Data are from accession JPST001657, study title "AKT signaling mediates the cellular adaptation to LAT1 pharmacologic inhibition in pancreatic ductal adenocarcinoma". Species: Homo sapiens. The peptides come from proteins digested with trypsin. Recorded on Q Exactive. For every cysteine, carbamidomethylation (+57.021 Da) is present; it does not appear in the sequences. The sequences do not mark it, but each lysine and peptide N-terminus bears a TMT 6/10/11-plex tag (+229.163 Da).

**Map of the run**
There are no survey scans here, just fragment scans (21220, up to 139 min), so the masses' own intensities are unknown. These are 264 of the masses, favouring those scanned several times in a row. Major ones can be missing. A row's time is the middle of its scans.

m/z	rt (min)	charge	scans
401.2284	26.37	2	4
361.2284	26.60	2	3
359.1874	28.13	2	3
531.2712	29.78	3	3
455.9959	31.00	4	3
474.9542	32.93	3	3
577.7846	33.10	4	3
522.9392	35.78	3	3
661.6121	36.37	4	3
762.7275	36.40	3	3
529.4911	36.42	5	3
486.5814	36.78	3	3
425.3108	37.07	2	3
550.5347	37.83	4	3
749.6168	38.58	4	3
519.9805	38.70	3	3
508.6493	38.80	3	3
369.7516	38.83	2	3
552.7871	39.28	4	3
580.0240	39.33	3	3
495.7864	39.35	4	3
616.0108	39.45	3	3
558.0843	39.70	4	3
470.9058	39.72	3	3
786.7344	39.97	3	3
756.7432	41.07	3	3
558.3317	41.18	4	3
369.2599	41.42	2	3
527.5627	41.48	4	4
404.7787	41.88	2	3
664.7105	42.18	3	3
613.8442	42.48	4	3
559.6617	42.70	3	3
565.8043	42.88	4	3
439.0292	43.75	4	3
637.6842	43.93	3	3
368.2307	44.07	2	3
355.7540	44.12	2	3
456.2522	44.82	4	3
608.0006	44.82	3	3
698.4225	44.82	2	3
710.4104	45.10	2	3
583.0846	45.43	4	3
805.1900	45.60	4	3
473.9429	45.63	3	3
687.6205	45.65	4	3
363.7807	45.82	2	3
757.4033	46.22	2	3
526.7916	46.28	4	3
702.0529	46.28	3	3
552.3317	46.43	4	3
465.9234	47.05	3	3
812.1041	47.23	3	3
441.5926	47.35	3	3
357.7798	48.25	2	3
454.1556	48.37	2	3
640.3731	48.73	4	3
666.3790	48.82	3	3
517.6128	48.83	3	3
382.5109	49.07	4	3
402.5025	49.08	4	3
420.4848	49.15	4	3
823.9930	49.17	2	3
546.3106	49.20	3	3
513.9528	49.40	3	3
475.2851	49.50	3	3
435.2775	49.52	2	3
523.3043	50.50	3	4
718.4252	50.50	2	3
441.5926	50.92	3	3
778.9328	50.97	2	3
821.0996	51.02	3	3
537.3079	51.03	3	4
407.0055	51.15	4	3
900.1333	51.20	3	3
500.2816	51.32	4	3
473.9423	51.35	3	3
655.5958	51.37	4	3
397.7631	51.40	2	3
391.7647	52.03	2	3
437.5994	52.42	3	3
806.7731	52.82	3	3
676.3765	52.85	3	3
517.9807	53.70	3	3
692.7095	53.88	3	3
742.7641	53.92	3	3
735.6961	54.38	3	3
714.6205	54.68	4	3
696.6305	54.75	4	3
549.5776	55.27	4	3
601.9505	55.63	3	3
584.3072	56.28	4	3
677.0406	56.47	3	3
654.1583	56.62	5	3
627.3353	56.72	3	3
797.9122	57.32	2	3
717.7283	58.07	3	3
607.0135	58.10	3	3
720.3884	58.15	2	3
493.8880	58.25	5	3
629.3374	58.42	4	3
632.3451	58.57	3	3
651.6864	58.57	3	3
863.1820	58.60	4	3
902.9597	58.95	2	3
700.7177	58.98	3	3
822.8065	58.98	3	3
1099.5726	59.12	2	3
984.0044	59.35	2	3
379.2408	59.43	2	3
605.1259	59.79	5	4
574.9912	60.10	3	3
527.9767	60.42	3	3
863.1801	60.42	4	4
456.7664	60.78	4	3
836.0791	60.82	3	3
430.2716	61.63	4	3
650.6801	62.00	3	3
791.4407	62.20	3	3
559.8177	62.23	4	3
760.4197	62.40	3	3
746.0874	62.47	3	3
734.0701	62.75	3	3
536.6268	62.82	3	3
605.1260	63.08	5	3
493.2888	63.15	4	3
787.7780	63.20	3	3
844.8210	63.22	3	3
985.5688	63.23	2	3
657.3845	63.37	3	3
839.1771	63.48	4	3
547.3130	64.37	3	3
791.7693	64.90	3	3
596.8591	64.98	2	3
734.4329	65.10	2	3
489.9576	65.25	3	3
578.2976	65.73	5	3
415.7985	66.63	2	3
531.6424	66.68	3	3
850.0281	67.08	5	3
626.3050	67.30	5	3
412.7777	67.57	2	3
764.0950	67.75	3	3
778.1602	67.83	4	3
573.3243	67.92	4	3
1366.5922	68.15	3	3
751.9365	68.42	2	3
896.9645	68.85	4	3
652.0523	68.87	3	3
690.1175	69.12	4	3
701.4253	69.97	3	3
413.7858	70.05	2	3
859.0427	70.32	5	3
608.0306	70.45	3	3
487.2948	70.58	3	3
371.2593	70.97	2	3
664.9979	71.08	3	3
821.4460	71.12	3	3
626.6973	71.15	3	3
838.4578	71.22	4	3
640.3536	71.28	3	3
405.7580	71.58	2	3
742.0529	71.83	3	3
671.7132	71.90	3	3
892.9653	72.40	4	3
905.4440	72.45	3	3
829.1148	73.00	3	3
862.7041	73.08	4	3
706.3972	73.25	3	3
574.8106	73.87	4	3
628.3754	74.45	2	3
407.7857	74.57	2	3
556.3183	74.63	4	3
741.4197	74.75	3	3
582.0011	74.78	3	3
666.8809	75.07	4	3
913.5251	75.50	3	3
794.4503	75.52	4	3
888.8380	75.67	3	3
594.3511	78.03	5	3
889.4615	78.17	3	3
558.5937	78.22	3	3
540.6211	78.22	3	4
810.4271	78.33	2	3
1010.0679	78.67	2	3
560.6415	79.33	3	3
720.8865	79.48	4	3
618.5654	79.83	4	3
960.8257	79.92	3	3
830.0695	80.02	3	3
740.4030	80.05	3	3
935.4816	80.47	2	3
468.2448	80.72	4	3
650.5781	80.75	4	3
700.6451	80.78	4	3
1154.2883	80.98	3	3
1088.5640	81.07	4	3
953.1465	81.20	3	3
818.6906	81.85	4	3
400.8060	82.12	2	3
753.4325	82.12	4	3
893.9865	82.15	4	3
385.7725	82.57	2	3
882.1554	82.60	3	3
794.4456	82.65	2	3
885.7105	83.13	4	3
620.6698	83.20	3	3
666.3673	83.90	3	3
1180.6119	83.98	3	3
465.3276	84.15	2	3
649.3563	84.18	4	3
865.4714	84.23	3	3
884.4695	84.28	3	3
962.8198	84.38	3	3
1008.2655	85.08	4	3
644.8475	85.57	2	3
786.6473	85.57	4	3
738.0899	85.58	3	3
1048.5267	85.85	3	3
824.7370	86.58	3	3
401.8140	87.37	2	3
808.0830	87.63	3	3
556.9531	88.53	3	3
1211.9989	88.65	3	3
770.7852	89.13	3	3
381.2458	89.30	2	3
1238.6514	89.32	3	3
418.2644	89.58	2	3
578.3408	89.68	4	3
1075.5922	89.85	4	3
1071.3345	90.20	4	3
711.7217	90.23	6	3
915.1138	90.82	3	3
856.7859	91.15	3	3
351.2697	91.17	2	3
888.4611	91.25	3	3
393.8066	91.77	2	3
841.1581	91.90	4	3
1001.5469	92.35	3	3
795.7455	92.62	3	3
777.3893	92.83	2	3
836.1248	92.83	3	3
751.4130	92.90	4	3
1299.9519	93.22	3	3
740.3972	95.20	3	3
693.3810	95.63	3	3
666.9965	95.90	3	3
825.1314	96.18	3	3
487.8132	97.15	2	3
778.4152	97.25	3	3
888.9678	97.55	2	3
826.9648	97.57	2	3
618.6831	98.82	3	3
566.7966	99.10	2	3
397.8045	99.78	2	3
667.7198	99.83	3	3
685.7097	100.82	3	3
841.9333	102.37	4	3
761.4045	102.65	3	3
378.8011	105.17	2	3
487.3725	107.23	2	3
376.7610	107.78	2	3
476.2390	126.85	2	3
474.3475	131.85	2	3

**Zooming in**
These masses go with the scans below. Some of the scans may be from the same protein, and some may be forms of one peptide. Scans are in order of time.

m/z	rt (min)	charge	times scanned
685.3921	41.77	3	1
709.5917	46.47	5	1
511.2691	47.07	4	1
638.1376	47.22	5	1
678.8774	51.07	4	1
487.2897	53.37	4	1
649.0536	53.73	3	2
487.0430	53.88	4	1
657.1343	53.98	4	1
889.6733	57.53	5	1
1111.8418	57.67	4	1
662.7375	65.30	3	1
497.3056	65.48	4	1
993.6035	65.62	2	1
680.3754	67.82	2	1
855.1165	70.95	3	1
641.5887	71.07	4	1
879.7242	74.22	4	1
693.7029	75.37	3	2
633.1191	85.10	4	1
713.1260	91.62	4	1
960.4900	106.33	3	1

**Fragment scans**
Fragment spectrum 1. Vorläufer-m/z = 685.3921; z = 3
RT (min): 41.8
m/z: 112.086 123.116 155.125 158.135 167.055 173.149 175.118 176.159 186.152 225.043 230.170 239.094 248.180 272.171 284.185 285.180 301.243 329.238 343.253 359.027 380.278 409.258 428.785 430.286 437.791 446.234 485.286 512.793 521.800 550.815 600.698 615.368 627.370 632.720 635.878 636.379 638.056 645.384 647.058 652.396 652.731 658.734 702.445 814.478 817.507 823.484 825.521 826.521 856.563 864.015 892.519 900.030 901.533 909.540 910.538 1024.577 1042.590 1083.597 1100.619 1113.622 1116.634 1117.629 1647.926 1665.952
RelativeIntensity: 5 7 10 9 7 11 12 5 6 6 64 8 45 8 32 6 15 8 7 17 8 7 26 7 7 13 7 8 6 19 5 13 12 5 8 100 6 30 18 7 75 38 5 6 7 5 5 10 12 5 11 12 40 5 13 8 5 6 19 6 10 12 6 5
Annotated peaks:
ion	m/z
y1 +R	175.118
y2 +P	272.171
y5 +TSK	817.507
y5++	409.258
y8 +PGE	1100.619
y8++	550.815
b1 +V	329.238
b2 +T	430.286
y8-NH3	1083.597
y11-H3PO4++	814.478
b4-H3PO4	856.563
b4-H3PO4++	428.785
a1	301.243
precursor-H3PO4+++	652.731
immonium R-NH3	112.086
intact tag	230.170
Sequences that fit:
1. VTKS(+79.97)PGETSKPR, very strong

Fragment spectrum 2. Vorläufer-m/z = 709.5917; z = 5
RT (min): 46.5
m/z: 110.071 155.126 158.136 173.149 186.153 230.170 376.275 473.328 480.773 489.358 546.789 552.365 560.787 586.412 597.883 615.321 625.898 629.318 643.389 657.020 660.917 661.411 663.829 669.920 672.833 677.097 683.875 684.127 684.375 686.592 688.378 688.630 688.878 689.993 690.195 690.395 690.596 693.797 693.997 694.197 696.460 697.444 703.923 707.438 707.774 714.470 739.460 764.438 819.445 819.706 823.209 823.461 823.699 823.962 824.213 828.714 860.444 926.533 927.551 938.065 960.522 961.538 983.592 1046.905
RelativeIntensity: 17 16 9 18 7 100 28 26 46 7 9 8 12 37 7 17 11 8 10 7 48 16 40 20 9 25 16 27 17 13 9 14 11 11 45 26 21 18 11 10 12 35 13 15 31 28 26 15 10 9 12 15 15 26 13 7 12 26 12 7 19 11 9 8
Annotated peaks:
ion	m/z
y1 +K	376.275
y2 +L	489.358
y3 +P	586.412
y4 +Q	714.470
y9++	739.460
y13+++	707.438
b4++	480.773
b5++ +C	560.787
b6++ +H	629.318
y4-H2O	696.460
y4-NH3	697.444
b7-H3PO4++	663.829
precursor-H3PO4^5	689.993
immonium H	110.071
intact tag	230.170
precursor-H3PO4^5 13C	690.195
precursor-H3PO4^5 13C2	690.395
precursor-H3PO4^5 13C3	690.596
y13+++ 13C	707.774
Sequences that fit:
1. KEEDCHS(+79.97)PTSKPPKPDQPLK, strong
2. KEEDCHSPTS(+79.97)KPPKPDQPLK, very weak
3. KEEDCHSPT(+79.97)SKPPKPDQPLK, very weak
These differ only in where the modification sits.

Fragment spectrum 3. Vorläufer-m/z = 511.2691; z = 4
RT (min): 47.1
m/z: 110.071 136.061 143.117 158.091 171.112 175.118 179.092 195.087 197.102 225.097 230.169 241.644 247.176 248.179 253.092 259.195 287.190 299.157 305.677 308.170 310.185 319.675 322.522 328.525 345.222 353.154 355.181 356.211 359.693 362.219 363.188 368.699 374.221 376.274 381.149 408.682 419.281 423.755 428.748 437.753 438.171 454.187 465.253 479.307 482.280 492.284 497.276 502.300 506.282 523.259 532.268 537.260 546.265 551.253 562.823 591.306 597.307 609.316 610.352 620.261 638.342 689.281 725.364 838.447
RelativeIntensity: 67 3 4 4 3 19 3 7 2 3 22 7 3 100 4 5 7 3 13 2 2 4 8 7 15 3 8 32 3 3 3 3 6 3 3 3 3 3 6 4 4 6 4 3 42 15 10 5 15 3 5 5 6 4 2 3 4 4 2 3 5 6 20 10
Annotated peaks: -
Sequences that fit: unidentified

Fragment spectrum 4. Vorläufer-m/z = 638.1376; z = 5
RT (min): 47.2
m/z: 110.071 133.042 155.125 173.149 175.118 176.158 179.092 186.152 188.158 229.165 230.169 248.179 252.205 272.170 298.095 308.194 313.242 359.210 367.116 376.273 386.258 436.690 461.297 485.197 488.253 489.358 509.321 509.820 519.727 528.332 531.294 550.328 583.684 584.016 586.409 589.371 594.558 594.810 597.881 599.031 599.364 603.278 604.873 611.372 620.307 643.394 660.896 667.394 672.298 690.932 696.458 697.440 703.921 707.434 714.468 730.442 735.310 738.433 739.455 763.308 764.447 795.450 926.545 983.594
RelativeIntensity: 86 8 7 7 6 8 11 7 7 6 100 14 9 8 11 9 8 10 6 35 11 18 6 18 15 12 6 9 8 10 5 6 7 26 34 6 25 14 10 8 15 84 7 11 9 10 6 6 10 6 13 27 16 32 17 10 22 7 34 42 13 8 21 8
Relative to scan 2, the neutral mass is about 357.27 Da lighter. The peaks in common include scan 2's y1, y2, y3, y4, y9++ and y13+++.
Annotated peaks:
ion	m/z
y1 +K	376.273
y2 +L	489.358
y3 +P	586.409
y4 +Q	714.468
y6 +PD	926.545
y8++ +PK	690.932
y9++ +P	739.455
y13+++	707.434
b1 +E	359.210
b2 +E	488.253
b3 +D	603.278
b4 +C	763.308
y4-H2O	696.458
y4-NH3	697.440
b6-H3PO4++	485.197
a4	735.310
internal CH	298.095
internal PTSK	643.394
internal PKPD	667.394
internal PPKPD	764.447
internal PKPDQ	795.450
immonium H	110.071
immonium C(cam)	133.042
intact tag	230.169
Sequences that fit:
1. EEDCHS(+79.97)PTSKPPKPDQPLK, very strong

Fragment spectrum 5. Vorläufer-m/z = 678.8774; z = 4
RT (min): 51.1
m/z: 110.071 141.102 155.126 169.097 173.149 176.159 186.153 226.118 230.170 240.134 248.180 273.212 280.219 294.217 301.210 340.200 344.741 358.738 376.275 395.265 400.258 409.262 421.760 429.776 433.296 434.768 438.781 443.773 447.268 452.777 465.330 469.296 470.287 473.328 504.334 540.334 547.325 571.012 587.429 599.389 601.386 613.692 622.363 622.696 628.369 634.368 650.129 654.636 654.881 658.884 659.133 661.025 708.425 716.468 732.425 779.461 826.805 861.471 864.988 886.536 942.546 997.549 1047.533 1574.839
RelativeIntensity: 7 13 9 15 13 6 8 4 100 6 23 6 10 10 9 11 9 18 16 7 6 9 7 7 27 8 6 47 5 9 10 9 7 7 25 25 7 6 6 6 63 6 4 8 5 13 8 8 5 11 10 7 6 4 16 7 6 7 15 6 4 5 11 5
Annotated peaks:
ion	m/z
y1 +K	376.275
y2 +G	433.296
y3 +A	504.334
y4 +P	601.386
y5 +M	732.425
y6 +E	861.471
y8 +GE	1047.533
y12++	864.988
b1 +K	587.429
b1++	294.217
b2 +E	716.468
b2++	358.738
b3++ +T	409.262
b11+++	661.025
b3-H2O++	400.258
b4-H3PO4	886.536
b4-H3PO4++	443.773
internal PAG	226.118
intact tag	230.170
Sequences that fit:
1. KETS(+79.97)PQVKGEEMPAGK, strong
2. KET(+79.97)SPQVKGEEMPAGK, very weak
These differ only in where the modification sits.

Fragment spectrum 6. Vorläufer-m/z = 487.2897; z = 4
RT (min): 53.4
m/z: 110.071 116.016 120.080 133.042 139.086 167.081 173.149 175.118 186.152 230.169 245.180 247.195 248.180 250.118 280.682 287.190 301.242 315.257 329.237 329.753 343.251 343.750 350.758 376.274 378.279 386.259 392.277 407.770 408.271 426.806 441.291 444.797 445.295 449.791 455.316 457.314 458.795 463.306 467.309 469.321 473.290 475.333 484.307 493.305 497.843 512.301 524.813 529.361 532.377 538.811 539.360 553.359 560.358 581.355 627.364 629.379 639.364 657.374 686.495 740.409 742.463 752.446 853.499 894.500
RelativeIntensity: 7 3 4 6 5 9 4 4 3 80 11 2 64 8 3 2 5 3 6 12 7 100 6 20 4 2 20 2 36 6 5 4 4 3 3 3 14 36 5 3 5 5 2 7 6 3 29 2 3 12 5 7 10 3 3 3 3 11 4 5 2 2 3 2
Annotated peaks:
ion	m/z
y1 +K	376.274
y2 +S	463.306
y3 +P	560.358
y3++	280.682
b1 +V	329.237
b2 +K	686.495
b2++	343.750
b3++ +P	392.277
b6++ +PPQ	553.359
y2-H2O	445.295
y4-H3PO4	629.379
y5-H3PO4	742.463
a1	301.242
intact tag	230.169
Sequences that fit:
1. VKPPPQIS(+79.97)PSK with an M+1 precursor, strong

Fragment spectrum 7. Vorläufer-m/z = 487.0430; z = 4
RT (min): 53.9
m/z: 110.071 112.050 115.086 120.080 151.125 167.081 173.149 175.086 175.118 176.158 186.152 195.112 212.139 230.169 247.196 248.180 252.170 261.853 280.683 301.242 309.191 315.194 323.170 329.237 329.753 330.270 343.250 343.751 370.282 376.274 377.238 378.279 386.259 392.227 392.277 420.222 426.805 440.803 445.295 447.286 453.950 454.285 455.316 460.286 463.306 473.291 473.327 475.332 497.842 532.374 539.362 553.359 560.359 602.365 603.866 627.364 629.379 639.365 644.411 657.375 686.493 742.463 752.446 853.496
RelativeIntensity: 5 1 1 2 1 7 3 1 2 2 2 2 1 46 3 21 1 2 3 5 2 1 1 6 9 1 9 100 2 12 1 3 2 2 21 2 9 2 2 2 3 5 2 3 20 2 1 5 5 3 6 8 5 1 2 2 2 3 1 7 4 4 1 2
Annotated peaks:
ion	m/z
y1 +K	376.274
y2 +S	463.306
y3 +P	560.359
y3++	280.683
b1 +V	329.237
b2 +K	686.493
b2++	343.751
b3++ +P	392.277
b4++ +P	440.803
b6++ +PQ	553.359
y2-H2O	445.295
y4-H3PO4	629.379
y4-H3PO4++	315.194
y5-H3PO4	742.463
b8-H3PO4++	644.411
a1	301.242
internal PP	195.112
internal PPQ	323.170
internal PPPQ	420.222
internal KP	455.316
intact tag	230.169
Sequences that fit:
1. VKPPPQIS(+79.97)PSK, very strong

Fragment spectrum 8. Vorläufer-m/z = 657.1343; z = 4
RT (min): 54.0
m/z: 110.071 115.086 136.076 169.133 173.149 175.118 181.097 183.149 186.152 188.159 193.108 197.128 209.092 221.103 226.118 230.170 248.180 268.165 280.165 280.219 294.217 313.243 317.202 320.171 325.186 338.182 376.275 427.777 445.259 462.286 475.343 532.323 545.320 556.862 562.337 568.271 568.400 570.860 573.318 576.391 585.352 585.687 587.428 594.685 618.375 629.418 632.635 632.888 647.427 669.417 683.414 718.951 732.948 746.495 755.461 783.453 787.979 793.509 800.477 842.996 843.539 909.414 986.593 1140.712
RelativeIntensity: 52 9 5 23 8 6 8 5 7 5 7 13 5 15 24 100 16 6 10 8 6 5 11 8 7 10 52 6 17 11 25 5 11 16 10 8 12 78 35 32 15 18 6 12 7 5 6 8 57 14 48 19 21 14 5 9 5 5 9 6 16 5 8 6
Annotated peaks:
ion	m/z
y1 +K	376.275
y2 +V	475.343
y3 +T	576.391
y4 +A	647.427
y5 +V	746.495
b1 +S	317.202
b2 +Q	445.259
b3 +Q	573.318
b5 +PL	783.453
b6 +K	1140.712
b6++	570.860
b8++ +PQ	683.414
b9++ +V	732.948
y4-H2O	629.418
y8-H3PO4++	532.323
b11-H3PO4++	842.996
a3	545.320
a5	755.461
precursor-H3PO4++++	632.635
internal PV-CO	169.133
internal PV	197.128
internal QP	226.118
internal PVA	268.165
internal PQV	325.186
internal PLK	568.400
internal PLKPQ	793.509
immonium H	110.071
intact tag	230.170
precursor-H3PO4++++ 13C	632.888
Sequences that fit:
1. SQQPLKPQVHT(+79.97)PVATVK, very strong

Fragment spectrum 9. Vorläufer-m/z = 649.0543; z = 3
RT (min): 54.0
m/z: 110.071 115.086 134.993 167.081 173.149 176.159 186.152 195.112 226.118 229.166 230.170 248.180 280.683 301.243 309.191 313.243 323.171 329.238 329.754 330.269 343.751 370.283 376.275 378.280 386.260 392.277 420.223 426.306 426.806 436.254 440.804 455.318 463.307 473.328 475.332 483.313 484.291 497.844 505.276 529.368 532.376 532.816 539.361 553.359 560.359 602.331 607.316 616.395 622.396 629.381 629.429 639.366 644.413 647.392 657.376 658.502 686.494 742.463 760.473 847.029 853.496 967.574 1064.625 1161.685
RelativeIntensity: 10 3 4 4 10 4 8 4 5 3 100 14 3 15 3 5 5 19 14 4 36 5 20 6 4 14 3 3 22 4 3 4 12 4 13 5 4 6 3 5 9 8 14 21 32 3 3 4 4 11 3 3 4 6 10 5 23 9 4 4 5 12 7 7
Same neutral mass as scan 7, at another charge and at about the same time. Shared peaks include scan 7's b2++, b3++, b4++, b6++, y1, y2, y3 and y3++.
Annotated peaks:
ion	m/z
y1 +K	376.275
y2 +S	463.307
y3 +P	560.359
y3++	280.683
b1 +V	329.238
b2 +K	686.494
b2++	343.751
b3++ +P	392.277
b4++ +P	440.804
b6++ +PQ	553.359
y4-H3PO4	629.381
y5-H3PO4	742.463
y7-H3PO4	967.574
y7-H3PO4++	484.291
y8-H3PO4	1064.625
y8-H3PO4++	532.816
y9-H3PO4	1161.685
b8-H3PO4++	644.413
a1	301.243
a2	658.502
precursor-H3PO4+++	616.395
internal PP	195.112
internal PQ	226.118
internal PPQ	323.171
internal PPPQ	420.223
internal PPQI	436.254
internal KP	455.318
intact tag	230.170
Sequences that fit:
1. VKPPPQIS(+79.97)PSK, very strong

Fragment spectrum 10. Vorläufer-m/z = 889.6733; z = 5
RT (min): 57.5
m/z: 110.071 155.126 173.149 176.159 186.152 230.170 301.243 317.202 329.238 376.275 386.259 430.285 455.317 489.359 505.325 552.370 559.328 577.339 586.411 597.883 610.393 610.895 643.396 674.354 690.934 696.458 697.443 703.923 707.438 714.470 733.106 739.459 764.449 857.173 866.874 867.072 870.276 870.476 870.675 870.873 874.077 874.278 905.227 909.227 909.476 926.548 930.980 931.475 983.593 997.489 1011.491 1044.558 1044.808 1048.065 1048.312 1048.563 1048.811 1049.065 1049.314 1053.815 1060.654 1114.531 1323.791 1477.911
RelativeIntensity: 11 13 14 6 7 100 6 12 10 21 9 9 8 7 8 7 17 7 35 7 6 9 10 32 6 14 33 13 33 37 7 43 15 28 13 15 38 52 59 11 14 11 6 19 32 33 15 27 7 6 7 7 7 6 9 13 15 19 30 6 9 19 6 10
Against scan 2, this peptide measures about 900.41 Da heavier. Recurring here: that scan's y1, y2, y3, y4, y9++ and y13+++. Shifted by that mass, divided by the ion's charge: that scan's b4++ to 930.980 (b12++ here).
Annotated peaks:
ion	m/z
y1 +K	376.275
y2 +L	489.359
y3 +P	586.411
y4 +Q	714.470
y6 +PD	926.548
y8++ +PK	690.934
y9 +P	1477.911
y9++	739.459
y13++	1060.654
y13+++	707.438
b1 +S	317.202
b2 +L	430.285
b3 +E	559.328
b12++	930.980
y4-H2O	696.458
y4-NH3	697.443
internal KPP	552.370
internal PTSK	643.396
internal PPKPD	764.449
immonium H	110.071
intact tag	230.170
b12++ 13C	931.475
Sequences that fit:
1. SLENETLNKEEDCHS(+79.97)PTSKPPKPDQPLK, moderate
2. SLENET(+79.97)LNKEEDCHSPTSKPPKPDQPLK, very weak
These differ only in where the modification sits.

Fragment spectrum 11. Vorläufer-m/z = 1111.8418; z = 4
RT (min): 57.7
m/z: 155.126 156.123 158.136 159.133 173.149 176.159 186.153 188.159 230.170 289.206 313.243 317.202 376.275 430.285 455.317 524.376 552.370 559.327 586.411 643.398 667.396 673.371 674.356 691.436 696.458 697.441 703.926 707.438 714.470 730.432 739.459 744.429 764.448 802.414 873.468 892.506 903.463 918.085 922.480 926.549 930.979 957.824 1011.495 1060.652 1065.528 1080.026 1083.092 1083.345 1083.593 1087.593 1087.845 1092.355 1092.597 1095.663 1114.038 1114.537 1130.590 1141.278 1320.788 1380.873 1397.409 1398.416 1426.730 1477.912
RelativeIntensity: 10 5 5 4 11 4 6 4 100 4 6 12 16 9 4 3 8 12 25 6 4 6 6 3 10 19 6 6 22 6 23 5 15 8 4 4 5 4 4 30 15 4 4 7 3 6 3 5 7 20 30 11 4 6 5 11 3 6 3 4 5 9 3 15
Relative to scan 2, this peptide measures about 900.42 Da heavier. Shared peaks include that scan's y1, y3, y4, y9++ and y13+++. Shifted by that mass, divided by the ion's charge: scan 2's b4++ to 930.979 (b12++ here).
Annotated peaks:
ion	m/z
y1 +K	376.275
y3 +PL	586.411
y4 +Q	714.470
y6 +PD	926.549
y9 +PPK	1477.912
y9++	739.459
y10++ +K	918.085
y13++ +PTS	1060.652
y13+++	707.438
b1 +S	317.202
b2 +L	430.285
b3 +E	559.327
b4 +N	673.371
b5 +E	802.414
b6 +T	903.463
b8 +LN	1130.590
b9++ +K	744.429
b11++ +EE	873.468
b12++ +D	930.979
y4-H2O	696.458
y4-NH3	697.441
b15-H3PO4++	1114.038
a1	289.206
internal KP	455.317
internal KPP	552.370
internal PTSK	643.398
internal PKPD	667.396
internal PPKPD	764.448
internal PPKPDQ	892.506
intact tag	230.170
b15-H3PO4++ 13C	1114.537
Sequences that fit:
1. SLENETLNKEEDCHS(+79.97)PTSKPPKPDQPLK, very strong

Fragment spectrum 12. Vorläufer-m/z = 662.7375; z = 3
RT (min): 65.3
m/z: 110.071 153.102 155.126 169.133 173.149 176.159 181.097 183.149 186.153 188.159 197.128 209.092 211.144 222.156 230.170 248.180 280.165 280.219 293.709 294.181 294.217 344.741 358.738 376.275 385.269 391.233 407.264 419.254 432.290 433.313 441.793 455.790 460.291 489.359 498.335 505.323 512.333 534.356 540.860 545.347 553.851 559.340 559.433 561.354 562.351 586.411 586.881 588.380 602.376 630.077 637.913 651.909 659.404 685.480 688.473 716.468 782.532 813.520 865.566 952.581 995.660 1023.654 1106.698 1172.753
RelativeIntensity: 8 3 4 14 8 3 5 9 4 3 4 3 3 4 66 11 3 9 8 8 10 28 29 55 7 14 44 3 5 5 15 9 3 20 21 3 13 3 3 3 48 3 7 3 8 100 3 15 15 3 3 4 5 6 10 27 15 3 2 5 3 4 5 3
Annotated peaks:
ion	m/z
y1 +K	376.275
y2 +L	489.359
y3 +P	586.411
y3++	293.709
y4 +V	685.480
y5 +P	782.532
b1++ +K	294.217
b2 +E	716.468
b2++	358.738
b3 +P	813.520
b3++	407.264
b4++ +P	455.790
b5 +L	1023.654
b5++	512.333
y6-H3PO4	865.566
y9-H3PO4	1172.753
y9-H3PO4++	586.881
b6-H3PO4	1106.698
b6-H3PO4++	553.851
b7-H3PO4++	602.376
b8-H3PO4++	651.909
a1	559.433
a2	688.473
a5	995.660
precursor-H3PO4+++	630.077
internal PV-CO	169.133
internal PL-CO	183.149
internal PV	197.128
internal PL	211.144
internal PVP	294.181
intact tag	230.170
Sequences that fit:
1. KEPPLT(+79.97)PVPLK, very strong

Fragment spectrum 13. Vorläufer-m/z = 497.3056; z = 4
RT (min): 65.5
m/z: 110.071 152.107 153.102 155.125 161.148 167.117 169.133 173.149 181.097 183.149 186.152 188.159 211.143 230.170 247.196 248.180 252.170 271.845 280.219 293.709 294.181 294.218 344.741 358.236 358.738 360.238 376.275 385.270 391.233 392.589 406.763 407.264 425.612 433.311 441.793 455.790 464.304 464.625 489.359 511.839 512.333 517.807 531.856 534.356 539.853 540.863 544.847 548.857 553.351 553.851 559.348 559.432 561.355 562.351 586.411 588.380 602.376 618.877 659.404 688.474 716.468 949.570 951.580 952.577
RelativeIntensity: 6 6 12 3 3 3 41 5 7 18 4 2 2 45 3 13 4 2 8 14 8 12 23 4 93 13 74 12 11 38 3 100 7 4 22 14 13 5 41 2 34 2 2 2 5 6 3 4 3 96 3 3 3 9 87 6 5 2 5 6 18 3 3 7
The same neutral mass as scan 12, at another charge and at about the same time. Recurring here: scan 12's b2++, b3++, b4++, b5++, y1, y2, y3 and y3++.
Annotated peaks:
ion	m/z
y1 +K	376.275
y2 +L	489.359
y3 +P	586.411
y3++	293.709
b1++ +K	294.218
b2 +E	716.468
b2++	358.738
b3++ +P	407.264
b4++ +P	455.790
b5++ +L	512.333
b6-H3PO4++	553.851
b7-H3PO4++	602.376
a1	559.432
a2	688.474
internal PL-CO	183.149
internal PL	211.143
internal PVP	294.181
intact tag	230.170
Sequences that fit:
1. KEPPLT(+79.97)PVPLK, very strong

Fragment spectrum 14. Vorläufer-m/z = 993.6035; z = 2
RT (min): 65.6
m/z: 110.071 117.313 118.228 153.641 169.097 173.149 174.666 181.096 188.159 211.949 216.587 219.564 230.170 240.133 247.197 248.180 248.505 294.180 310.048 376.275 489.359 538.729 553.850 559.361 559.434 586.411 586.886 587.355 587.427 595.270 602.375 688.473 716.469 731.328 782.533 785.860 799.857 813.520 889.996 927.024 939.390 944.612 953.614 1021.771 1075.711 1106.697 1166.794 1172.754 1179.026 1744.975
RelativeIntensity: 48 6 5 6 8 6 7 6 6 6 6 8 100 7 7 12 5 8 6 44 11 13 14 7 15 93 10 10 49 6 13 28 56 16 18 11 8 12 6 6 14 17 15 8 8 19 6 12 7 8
Same neutral mass as scan 13, at another charge and at about the same time. The peaks in common include scan 13's b2, y1, y2 and y3.
Annotated peaks:
ion	m/z
y1 +K	376.275
y2 +L	489.359
y3 +P	586.411
y5 +PV	782.533
b1 +K	587.427
b2 +E	716.469
b3 +P	813.520
y8-H3PO4	1075.711
y9-H3PO4	1172.754
y9-H3PO4++	586.886
b6-H3PO4	1106.697
b6-H3PO4++	553.850
b7-H3PO4++	602.375
a1	559.434
a2	688.473
precursor-H3PO4++	944.612
internal PVP	294.180
intact tag	230.170
Sequences that fit:
1. KEPPLT(+79.97)PVPLK, very strong

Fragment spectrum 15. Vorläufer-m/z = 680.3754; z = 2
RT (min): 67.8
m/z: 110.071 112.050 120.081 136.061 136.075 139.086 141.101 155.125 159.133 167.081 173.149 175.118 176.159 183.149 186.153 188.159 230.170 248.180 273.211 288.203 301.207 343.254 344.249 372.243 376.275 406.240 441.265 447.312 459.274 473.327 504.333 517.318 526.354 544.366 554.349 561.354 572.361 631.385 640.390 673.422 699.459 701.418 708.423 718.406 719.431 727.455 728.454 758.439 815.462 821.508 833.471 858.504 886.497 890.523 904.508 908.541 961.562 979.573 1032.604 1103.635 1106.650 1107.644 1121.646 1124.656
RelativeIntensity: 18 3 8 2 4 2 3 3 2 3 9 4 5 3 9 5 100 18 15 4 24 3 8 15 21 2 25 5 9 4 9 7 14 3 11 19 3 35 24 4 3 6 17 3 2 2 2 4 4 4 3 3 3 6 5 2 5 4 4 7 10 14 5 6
Annotated peaks:
ion	m/z
y1 +K	376.275
y2 +A	447.312
y3 +G	504.333
y4 +G	561.354
y5 +F	708.423
y6 +I	821.508
b1 +A	301.207
b2 +A	372.243
y7-H3PO4	890.523
y8-H3PO4	961.562
b3-H3PO4	441.265
b4-H3PO4	554.349
b5-H3PO4	701.418
b6-H3PO4	758.439
b7-H3PO4	815.462
b8-H3PO4	886.497
a1	273.211
a2	344.249
precursor-H3PO4++	631.385
immonium F	120.081
intact tag	230.170
Sequences that fit:
1. AAS(+79.97)IFGGAK, very strong

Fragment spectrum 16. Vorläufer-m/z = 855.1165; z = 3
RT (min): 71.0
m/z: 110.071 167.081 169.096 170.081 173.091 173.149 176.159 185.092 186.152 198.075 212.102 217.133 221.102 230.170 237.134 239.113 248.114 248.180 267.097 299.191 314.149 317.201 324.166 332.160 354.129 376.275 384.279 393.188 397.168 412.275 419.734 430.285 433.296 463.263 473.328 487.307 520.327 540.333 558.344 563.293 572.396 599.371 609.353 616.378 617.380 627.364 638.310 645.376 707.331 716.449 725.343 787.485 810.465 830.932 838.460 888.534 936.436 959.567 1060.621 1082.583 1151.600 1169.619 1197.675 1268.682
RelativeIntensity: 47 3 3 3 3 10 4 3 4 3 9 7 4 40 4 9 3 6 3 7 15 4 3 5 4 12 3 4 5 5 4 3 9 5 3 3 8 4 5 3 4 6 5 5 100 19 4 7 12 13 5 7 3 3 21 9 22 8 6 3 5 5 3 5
Annotated peaks:
ion	m/z
y1 +K	376.275
y2 +G	433.296
y3 +S	520.327
y4 +P	617.380
y5 +V	716.449
y6 +A	787.485
y7 +T	888.534
y8 +A	959.567
y9 +T	1060.621
y10 +H	1197.675
b1 +S	317.201
b2 +I	430.285
b3 +G	487.307
b4 +A	558.344
b5 +S(+79.97)	725.343
b7 +PN	936.436
y4-H2O	599.371
b2-H2O	412.275
b4-H2O	540.333
b5-H3PO4	627.364
b5-H2O	707.331
b7-H3PO4	838.460
b9-H3PO4	1082.583
b10-H3PO4	1169.619
b11-H3PO4	1268.682
internal PS-H2O	167.081
internal TA	173.091
internal PS	185.092
internal PN	212.102
internal HT-H2O	221.102
internal VH	237.134
internal HT	239.113
internal PFS-H2O	314.149
internal SVH	324.166
internal PFS	332.160
immonium H	110.071
intact tag	230.170
Sequences that fit:
1. SIGAS(+79.97)PNPFSVHTATAVPSGK, strong
2. S(+79.97)IGASPNPFSVHTATAVPSGK, very weak
These differ only in where the modification sits.

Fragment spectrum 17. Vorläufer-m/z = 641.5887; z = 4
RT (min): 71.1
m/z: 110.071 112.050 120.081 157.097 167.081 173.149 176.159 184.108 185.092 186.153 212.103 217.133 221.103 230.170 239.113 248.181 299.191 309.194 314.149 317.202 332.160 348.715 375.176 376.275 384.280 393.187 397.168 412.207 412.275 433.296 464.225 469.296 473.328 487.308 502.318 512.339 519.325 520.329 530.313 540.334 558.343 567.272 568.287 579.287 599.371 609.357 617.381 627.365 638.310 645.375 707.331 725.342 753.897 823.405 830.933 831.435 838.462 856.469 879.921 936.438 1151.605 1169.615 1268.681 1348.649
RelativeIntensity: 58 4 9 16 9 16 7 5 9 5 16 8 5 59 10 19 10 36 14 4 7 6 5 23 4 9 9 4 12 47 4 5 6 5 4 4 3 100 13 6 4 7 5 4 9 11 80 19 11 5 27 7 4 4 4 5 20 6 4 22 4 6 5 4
The same neutral mass as scan 16, at another charge and at about the same time. A modification may sit on another residue here, which would move the fragments between the two sites. Recurring here: that scan's b5, b7, y1, y2, y3 and y4.
Annotated peaks:
ion	m/z
y1 +K	376.275
y2 +G	433.296
y3 +S	520.329
y4 +P	617.381
y4++	309.194
b1 +S(+79.97)	397.168
b3 +IG	567.272
b4 +A	638.310
b5 +S	725.342
b7 +PN	936.438
y3-H2O	502.318
y4-H2O	599.371
b2-H3PO4	412.275
b3-H3PO4	469.296
b4-H3PO4	540.334
b5-H3PO4	627.365
b5-H2O	707.331
b7-H3PO4	838.462
b10-H3PO4	1169.615
b11-H3PO4	1268.681
b11-H2O	1348.649
b13-H3PO4++	753.897
b15-H2O++	879.921
internal SP-CO	157.097
internal SP-H2O	167.081
internal PN-CO	184.108
internal SP	185.092
internal PN	212.103
internal HT-H2O	221.103
internal HT	239.113
internal PFS-H2O	314.149
internal PFS	332.160
internal PFSVH	568.287
immonium H	110.071
immonium F	120.081
intact tag	230.170
Sequences that fit:
1. S(+79.97)IGASPNPFSVHTATAVPSGK, very strong

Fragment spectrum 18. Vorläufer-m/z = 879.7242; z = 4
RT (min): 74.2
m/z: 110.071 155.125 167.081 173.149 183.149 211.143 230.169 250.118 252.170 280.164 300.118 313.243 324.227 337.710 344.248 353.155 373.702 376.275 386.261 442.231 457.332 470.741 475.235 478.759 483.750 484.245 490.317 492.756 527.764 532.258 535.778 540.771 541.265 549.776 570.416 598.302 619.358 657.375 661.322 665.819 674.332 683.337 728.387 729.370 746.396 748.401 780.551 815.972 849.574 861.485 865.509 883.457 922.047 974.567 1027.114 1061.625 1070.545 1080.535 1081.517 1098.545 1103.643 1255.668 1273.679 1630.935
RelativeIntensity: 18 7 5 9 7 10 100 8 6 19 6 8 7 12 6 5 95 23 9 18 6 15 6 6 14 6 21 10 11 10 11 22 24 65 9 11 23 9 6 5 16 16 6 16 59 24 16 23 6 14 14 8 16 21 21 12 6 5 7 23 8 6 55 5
Annotated peaks:
ion	m/z
y1 +K	376.275
y2 +N	490.317
y3 +E	619.358
y4 +E	748.401
y5 +L	861.485
y6 +L	974.567
y9 +PSD	1273.679
y10 +K	1630.935
y10++	815.972
y11++ +V	865.509
y12++ +L	922.047
y14++ +PL	1027.114
b5	746.396
b5++	373.702
b6 +H	883.457
b6++	442.231
b7++ +T	492.756
b8 +N	1098.545
b8++	549.776
b9++ +P	598.302
y9-H2O	1255.668
y15-H3PO4++	1061.625
b5-H2O	728.387
b5-NH3	729.370
b7-H2O++	483.750
b7-NH3++	484.245
b8-H2O	1080.535
b8-NH3	1081.517
b8-H2O++	540.771
b8-NH3++	541.265
b11-H3PO4++	683.337
a8	1070.545
internal PL-CO	183.149
internal PL	211.143
internal PSD	300.118
internal PLL	324.227
internal HTN	353.155
internal VK	457.332
internal LVK	570.416
internal KPSD	657.375
internal PLLVK	780.551
immonium H	110.071
intact tag	230.169
Sequences that fit:
1. RTGSDHTNPTS(+79.97)PLLVKPSDLLEENK, strong

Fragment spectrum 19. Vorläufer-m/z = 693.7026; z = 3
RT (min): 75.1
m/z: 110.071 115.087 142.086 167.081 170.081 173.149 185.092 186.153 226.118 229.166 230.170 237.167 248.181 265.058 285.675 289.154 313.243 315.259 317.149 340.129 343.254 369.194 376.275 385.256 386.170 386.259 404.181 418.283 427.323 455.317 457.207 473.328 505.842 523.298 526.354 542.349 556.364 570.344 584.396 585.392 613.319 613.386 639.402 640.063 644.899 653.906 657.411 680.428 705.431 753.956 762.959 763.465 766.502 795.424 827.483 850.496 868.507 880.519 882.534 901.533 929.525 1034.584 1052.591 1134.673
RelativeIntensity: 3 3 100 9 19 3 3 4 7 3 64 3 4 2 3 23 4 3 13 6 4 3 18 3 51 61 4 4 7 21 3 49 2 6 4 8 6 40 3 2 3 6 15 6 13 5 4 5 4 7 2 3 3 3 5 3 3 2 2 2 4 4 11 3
Annotated peaks: -
Sequences that fit: unassigned

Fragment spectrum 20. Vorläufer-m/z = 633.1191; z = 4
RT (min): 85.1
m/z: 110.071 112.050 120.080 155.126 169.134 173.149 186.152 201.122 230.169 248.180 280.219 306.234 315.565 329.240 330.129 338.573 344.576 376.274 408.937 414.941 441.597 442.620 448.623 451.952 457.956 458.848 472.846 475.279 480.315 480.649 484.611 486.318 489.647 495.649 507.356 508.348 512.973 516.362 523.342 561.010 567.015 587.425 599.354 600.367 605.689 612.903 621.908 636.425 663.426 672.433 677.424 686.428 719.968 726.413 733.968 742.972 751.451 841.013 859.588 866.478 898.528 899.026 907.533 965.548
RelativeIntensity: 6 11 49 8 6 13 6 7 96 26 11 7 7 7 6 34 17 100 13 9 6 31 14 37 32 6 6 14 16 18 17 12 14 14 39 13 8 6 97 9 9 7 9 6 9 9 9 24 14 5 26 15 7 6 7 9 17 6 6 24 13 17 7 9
Annotated peaks:
ion	m/z
y1 +K	376.274
y2 +F	523.342
y3 +L	636.425
y4 +D	751.451
y5 +D	866.478
y6 +V	965.548
b1 +K	587.425
b2++ +K	472.846
b2+++	315.565
b5+++ +S(+79.97)PN	441.597
b6++ +E	726.413
b6+++	484.611
b3-H3PO4++	507.356
b5-H3PO4++	612.903
b6-H3PO4++	677.424
b7-H3PO4++	733.968
b9-H3PO4++	841.013
b10-H3PO4++	898.528
internal VDD	330.129
immonium F	120.080
intact tag	230.169
b10-H3PO4++ 13C	899.026
Sequences that fit:
1. KKS(+79.97)PNELVDDLFK, very strong

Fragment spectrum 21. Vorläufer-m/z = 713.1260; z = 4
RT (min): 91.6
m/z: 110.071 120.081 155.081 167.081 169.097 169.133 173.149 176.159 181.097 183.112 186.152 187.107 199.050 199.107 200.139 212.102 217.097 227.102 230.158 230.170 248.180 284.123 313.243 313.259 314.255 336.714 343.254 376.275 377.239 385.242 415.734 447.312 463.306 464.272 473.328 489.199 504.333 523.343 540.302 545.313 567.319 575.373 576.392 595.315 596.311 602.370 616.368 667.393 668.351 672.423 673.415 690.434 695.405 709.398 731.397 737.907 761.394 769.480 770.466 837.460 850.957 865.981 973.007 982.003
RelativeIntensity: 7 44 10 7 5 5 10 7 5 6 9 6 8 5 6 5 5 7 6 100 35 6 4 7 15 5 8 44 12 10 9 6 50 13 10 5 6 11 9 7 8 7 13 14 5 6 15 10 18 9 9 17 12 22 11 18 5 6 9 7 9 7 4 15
Annotated peaks:
ion	m/z
y1 +K	376.275
y2 +S	463.306
y3 +L	576.392
y4 +N	690.434
b1 +F	377.239
b2 +S	464.272
b3 +M	595.315
y4-H2O	672.423
y4-NH3	673.415
y4-H2O++	336.714
b5-H3PO4	761.394
b7-H3PO4++	616.368
b9-H3PO4++	709.398
b10-H3PO4++	737.907
b12-H3PO4++	850.957
b14-H3PO4++	982.003
a3	567.319
internal GP	155.081
internal PE-CO	199.107
internal PE	227.102
internal EGP	284.123
internal PEFD	489.199
immonium F	120.081
intact tag	230.170
Sequences that fit:
1. FSMPS(+79.97)LKGEGPEFDVNLSK, strong

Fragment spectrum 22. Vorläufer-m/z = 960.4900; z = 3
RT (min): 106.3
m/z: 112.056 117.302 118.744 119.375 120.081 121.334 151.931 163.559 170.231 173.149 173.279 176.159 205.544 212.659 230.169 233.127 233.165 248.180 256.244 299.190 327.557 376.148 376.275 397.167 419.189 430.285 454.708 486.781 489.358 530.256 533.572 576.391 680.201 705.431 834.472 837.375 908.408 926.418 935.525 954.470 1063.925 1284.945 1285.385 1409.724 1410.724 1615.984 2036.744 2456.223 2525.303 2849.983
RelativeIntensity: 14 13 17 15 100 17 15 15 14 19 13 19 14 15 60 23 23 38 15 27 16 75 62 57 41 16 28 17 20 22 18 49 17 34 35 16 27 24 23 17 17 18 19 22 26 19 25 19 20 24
Annotated peaks:
ion	m/z
y1 +K	376.275
y2 +I	489.358
y3 +S	576.391
y4 +E	705.431
y5 +E	834.472
y6 +T	935.525
y10	1409.724
b1 +S(+79.97)	397.167
b6	926.418
b5-H2O	837.375
b6-H2O	908.408
internal PYD	376.148
internal PPYTA	530.256
immonium F	120.081
intact tag	230.169
y10 13C	1410.724
Sequences that fit:
1. S(+79.97)PPYTAFLGNLPYDVTEESIK, strong
2. SPPY(+79.97)TAFLGNLPYDVTEESIK, very weak
These differ only in where the modification sits.

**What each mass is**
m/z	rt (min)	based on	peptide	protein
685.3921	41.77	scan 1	VTKS(+79.97)PGETSKPR	NSFL1C
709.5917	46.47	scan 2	KEEDCHS(+79.97)PTSKPPKPDQPLK (site uncertain)	EIF4B
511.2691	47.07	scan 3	unknown	-
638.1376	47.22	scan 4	EEDCHS(+79.97)PTSKPPKPDQPLK	EIF4B
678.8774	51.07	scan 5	KETS(+79.97)PQVKGEEMPAGK (site uncertain)	REXO4
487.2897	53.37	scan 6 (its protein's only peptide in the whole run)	VKPPPQIS(+79.97)PSK with an M+1 precursor	BCAS3 (rests on one peptide)
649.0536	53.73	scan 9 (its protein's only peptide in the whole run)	VKPPPQIS(+79.97)PSK	BCAS3 (rests on one peptide)
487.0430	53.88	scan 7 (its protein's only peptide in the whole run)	VKPPPQIS(+79.97)PSK	BCAS3 (rests on one peptide)
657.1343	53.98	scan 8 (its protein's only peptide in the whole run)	SQQPLKPQVHT(+79.97)PVATVK	SCYL2 (rests on one peptide)
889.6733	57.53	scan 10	SLENETLNKEEDCHS(+79.97)PTSKPPKPDQPLK (site uncertain)	EIF4B
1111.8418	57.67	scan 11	SLENETLNKEEDCHS(+79.97)PTSKPPKPDQPLK	EIF4B
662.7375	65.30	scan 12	KEPPLT(+79.97)PVPLK	POLA1
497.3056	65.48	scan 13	KEPPLT(+79.97)PVPLK	POLA1
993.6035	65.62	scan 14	KEPPLT(+79.97)PVPLK	POLA1
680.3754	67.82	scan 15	AAS(+79.97)IFGGAK	EIF4B
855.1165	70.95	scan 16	SIGAS(+79.97)PNPFSVHTATAVPSGK (site uncertain)	POLA1
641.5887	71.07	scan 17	S(+79.97)IGASPNPFSVHTATAVPSGK	POLA1
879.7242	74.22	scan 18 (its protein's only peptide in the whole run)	RTGSDHTNPTS(+79.97)PLLVKPSDLLEENK	REPS1 (rests on one peptide)
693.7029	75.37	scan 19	unknown	-
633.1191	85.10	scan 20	KKS(+79.97)PNELVDDLFK	NSFL1C
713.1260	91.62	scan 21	FSMPS(+79.97)LKGEGPEFDVNLSK	AHNAK
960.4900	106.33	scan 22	S(+79.97)PPYTAFLGNLPYDVTEESIK (site uncertain)	EIF4B

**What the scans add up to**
- Scans 1 and 20: 2 peptides of NSFL1 cofactor p47 (NSFL1C, Q9UNZ2). These scans cover residues 112-124 and 137-148 of its 370 residues.
- Scans 2, 4, 10, 11, 15 and 22: 5 peptides of Eukaryotic translation initiation factor 4B (EIF4B, P23588). These scans cover residues 93-113, 357-365 and 445-472 of its 611 residues.
- Scans 12, 13, 14, 16 and 17: 2 peptides of DNA polymerase alpha catalytic subunit (POLA1, P09884). These scans cover residues 186-206 and 214-224 of its 1462 residues.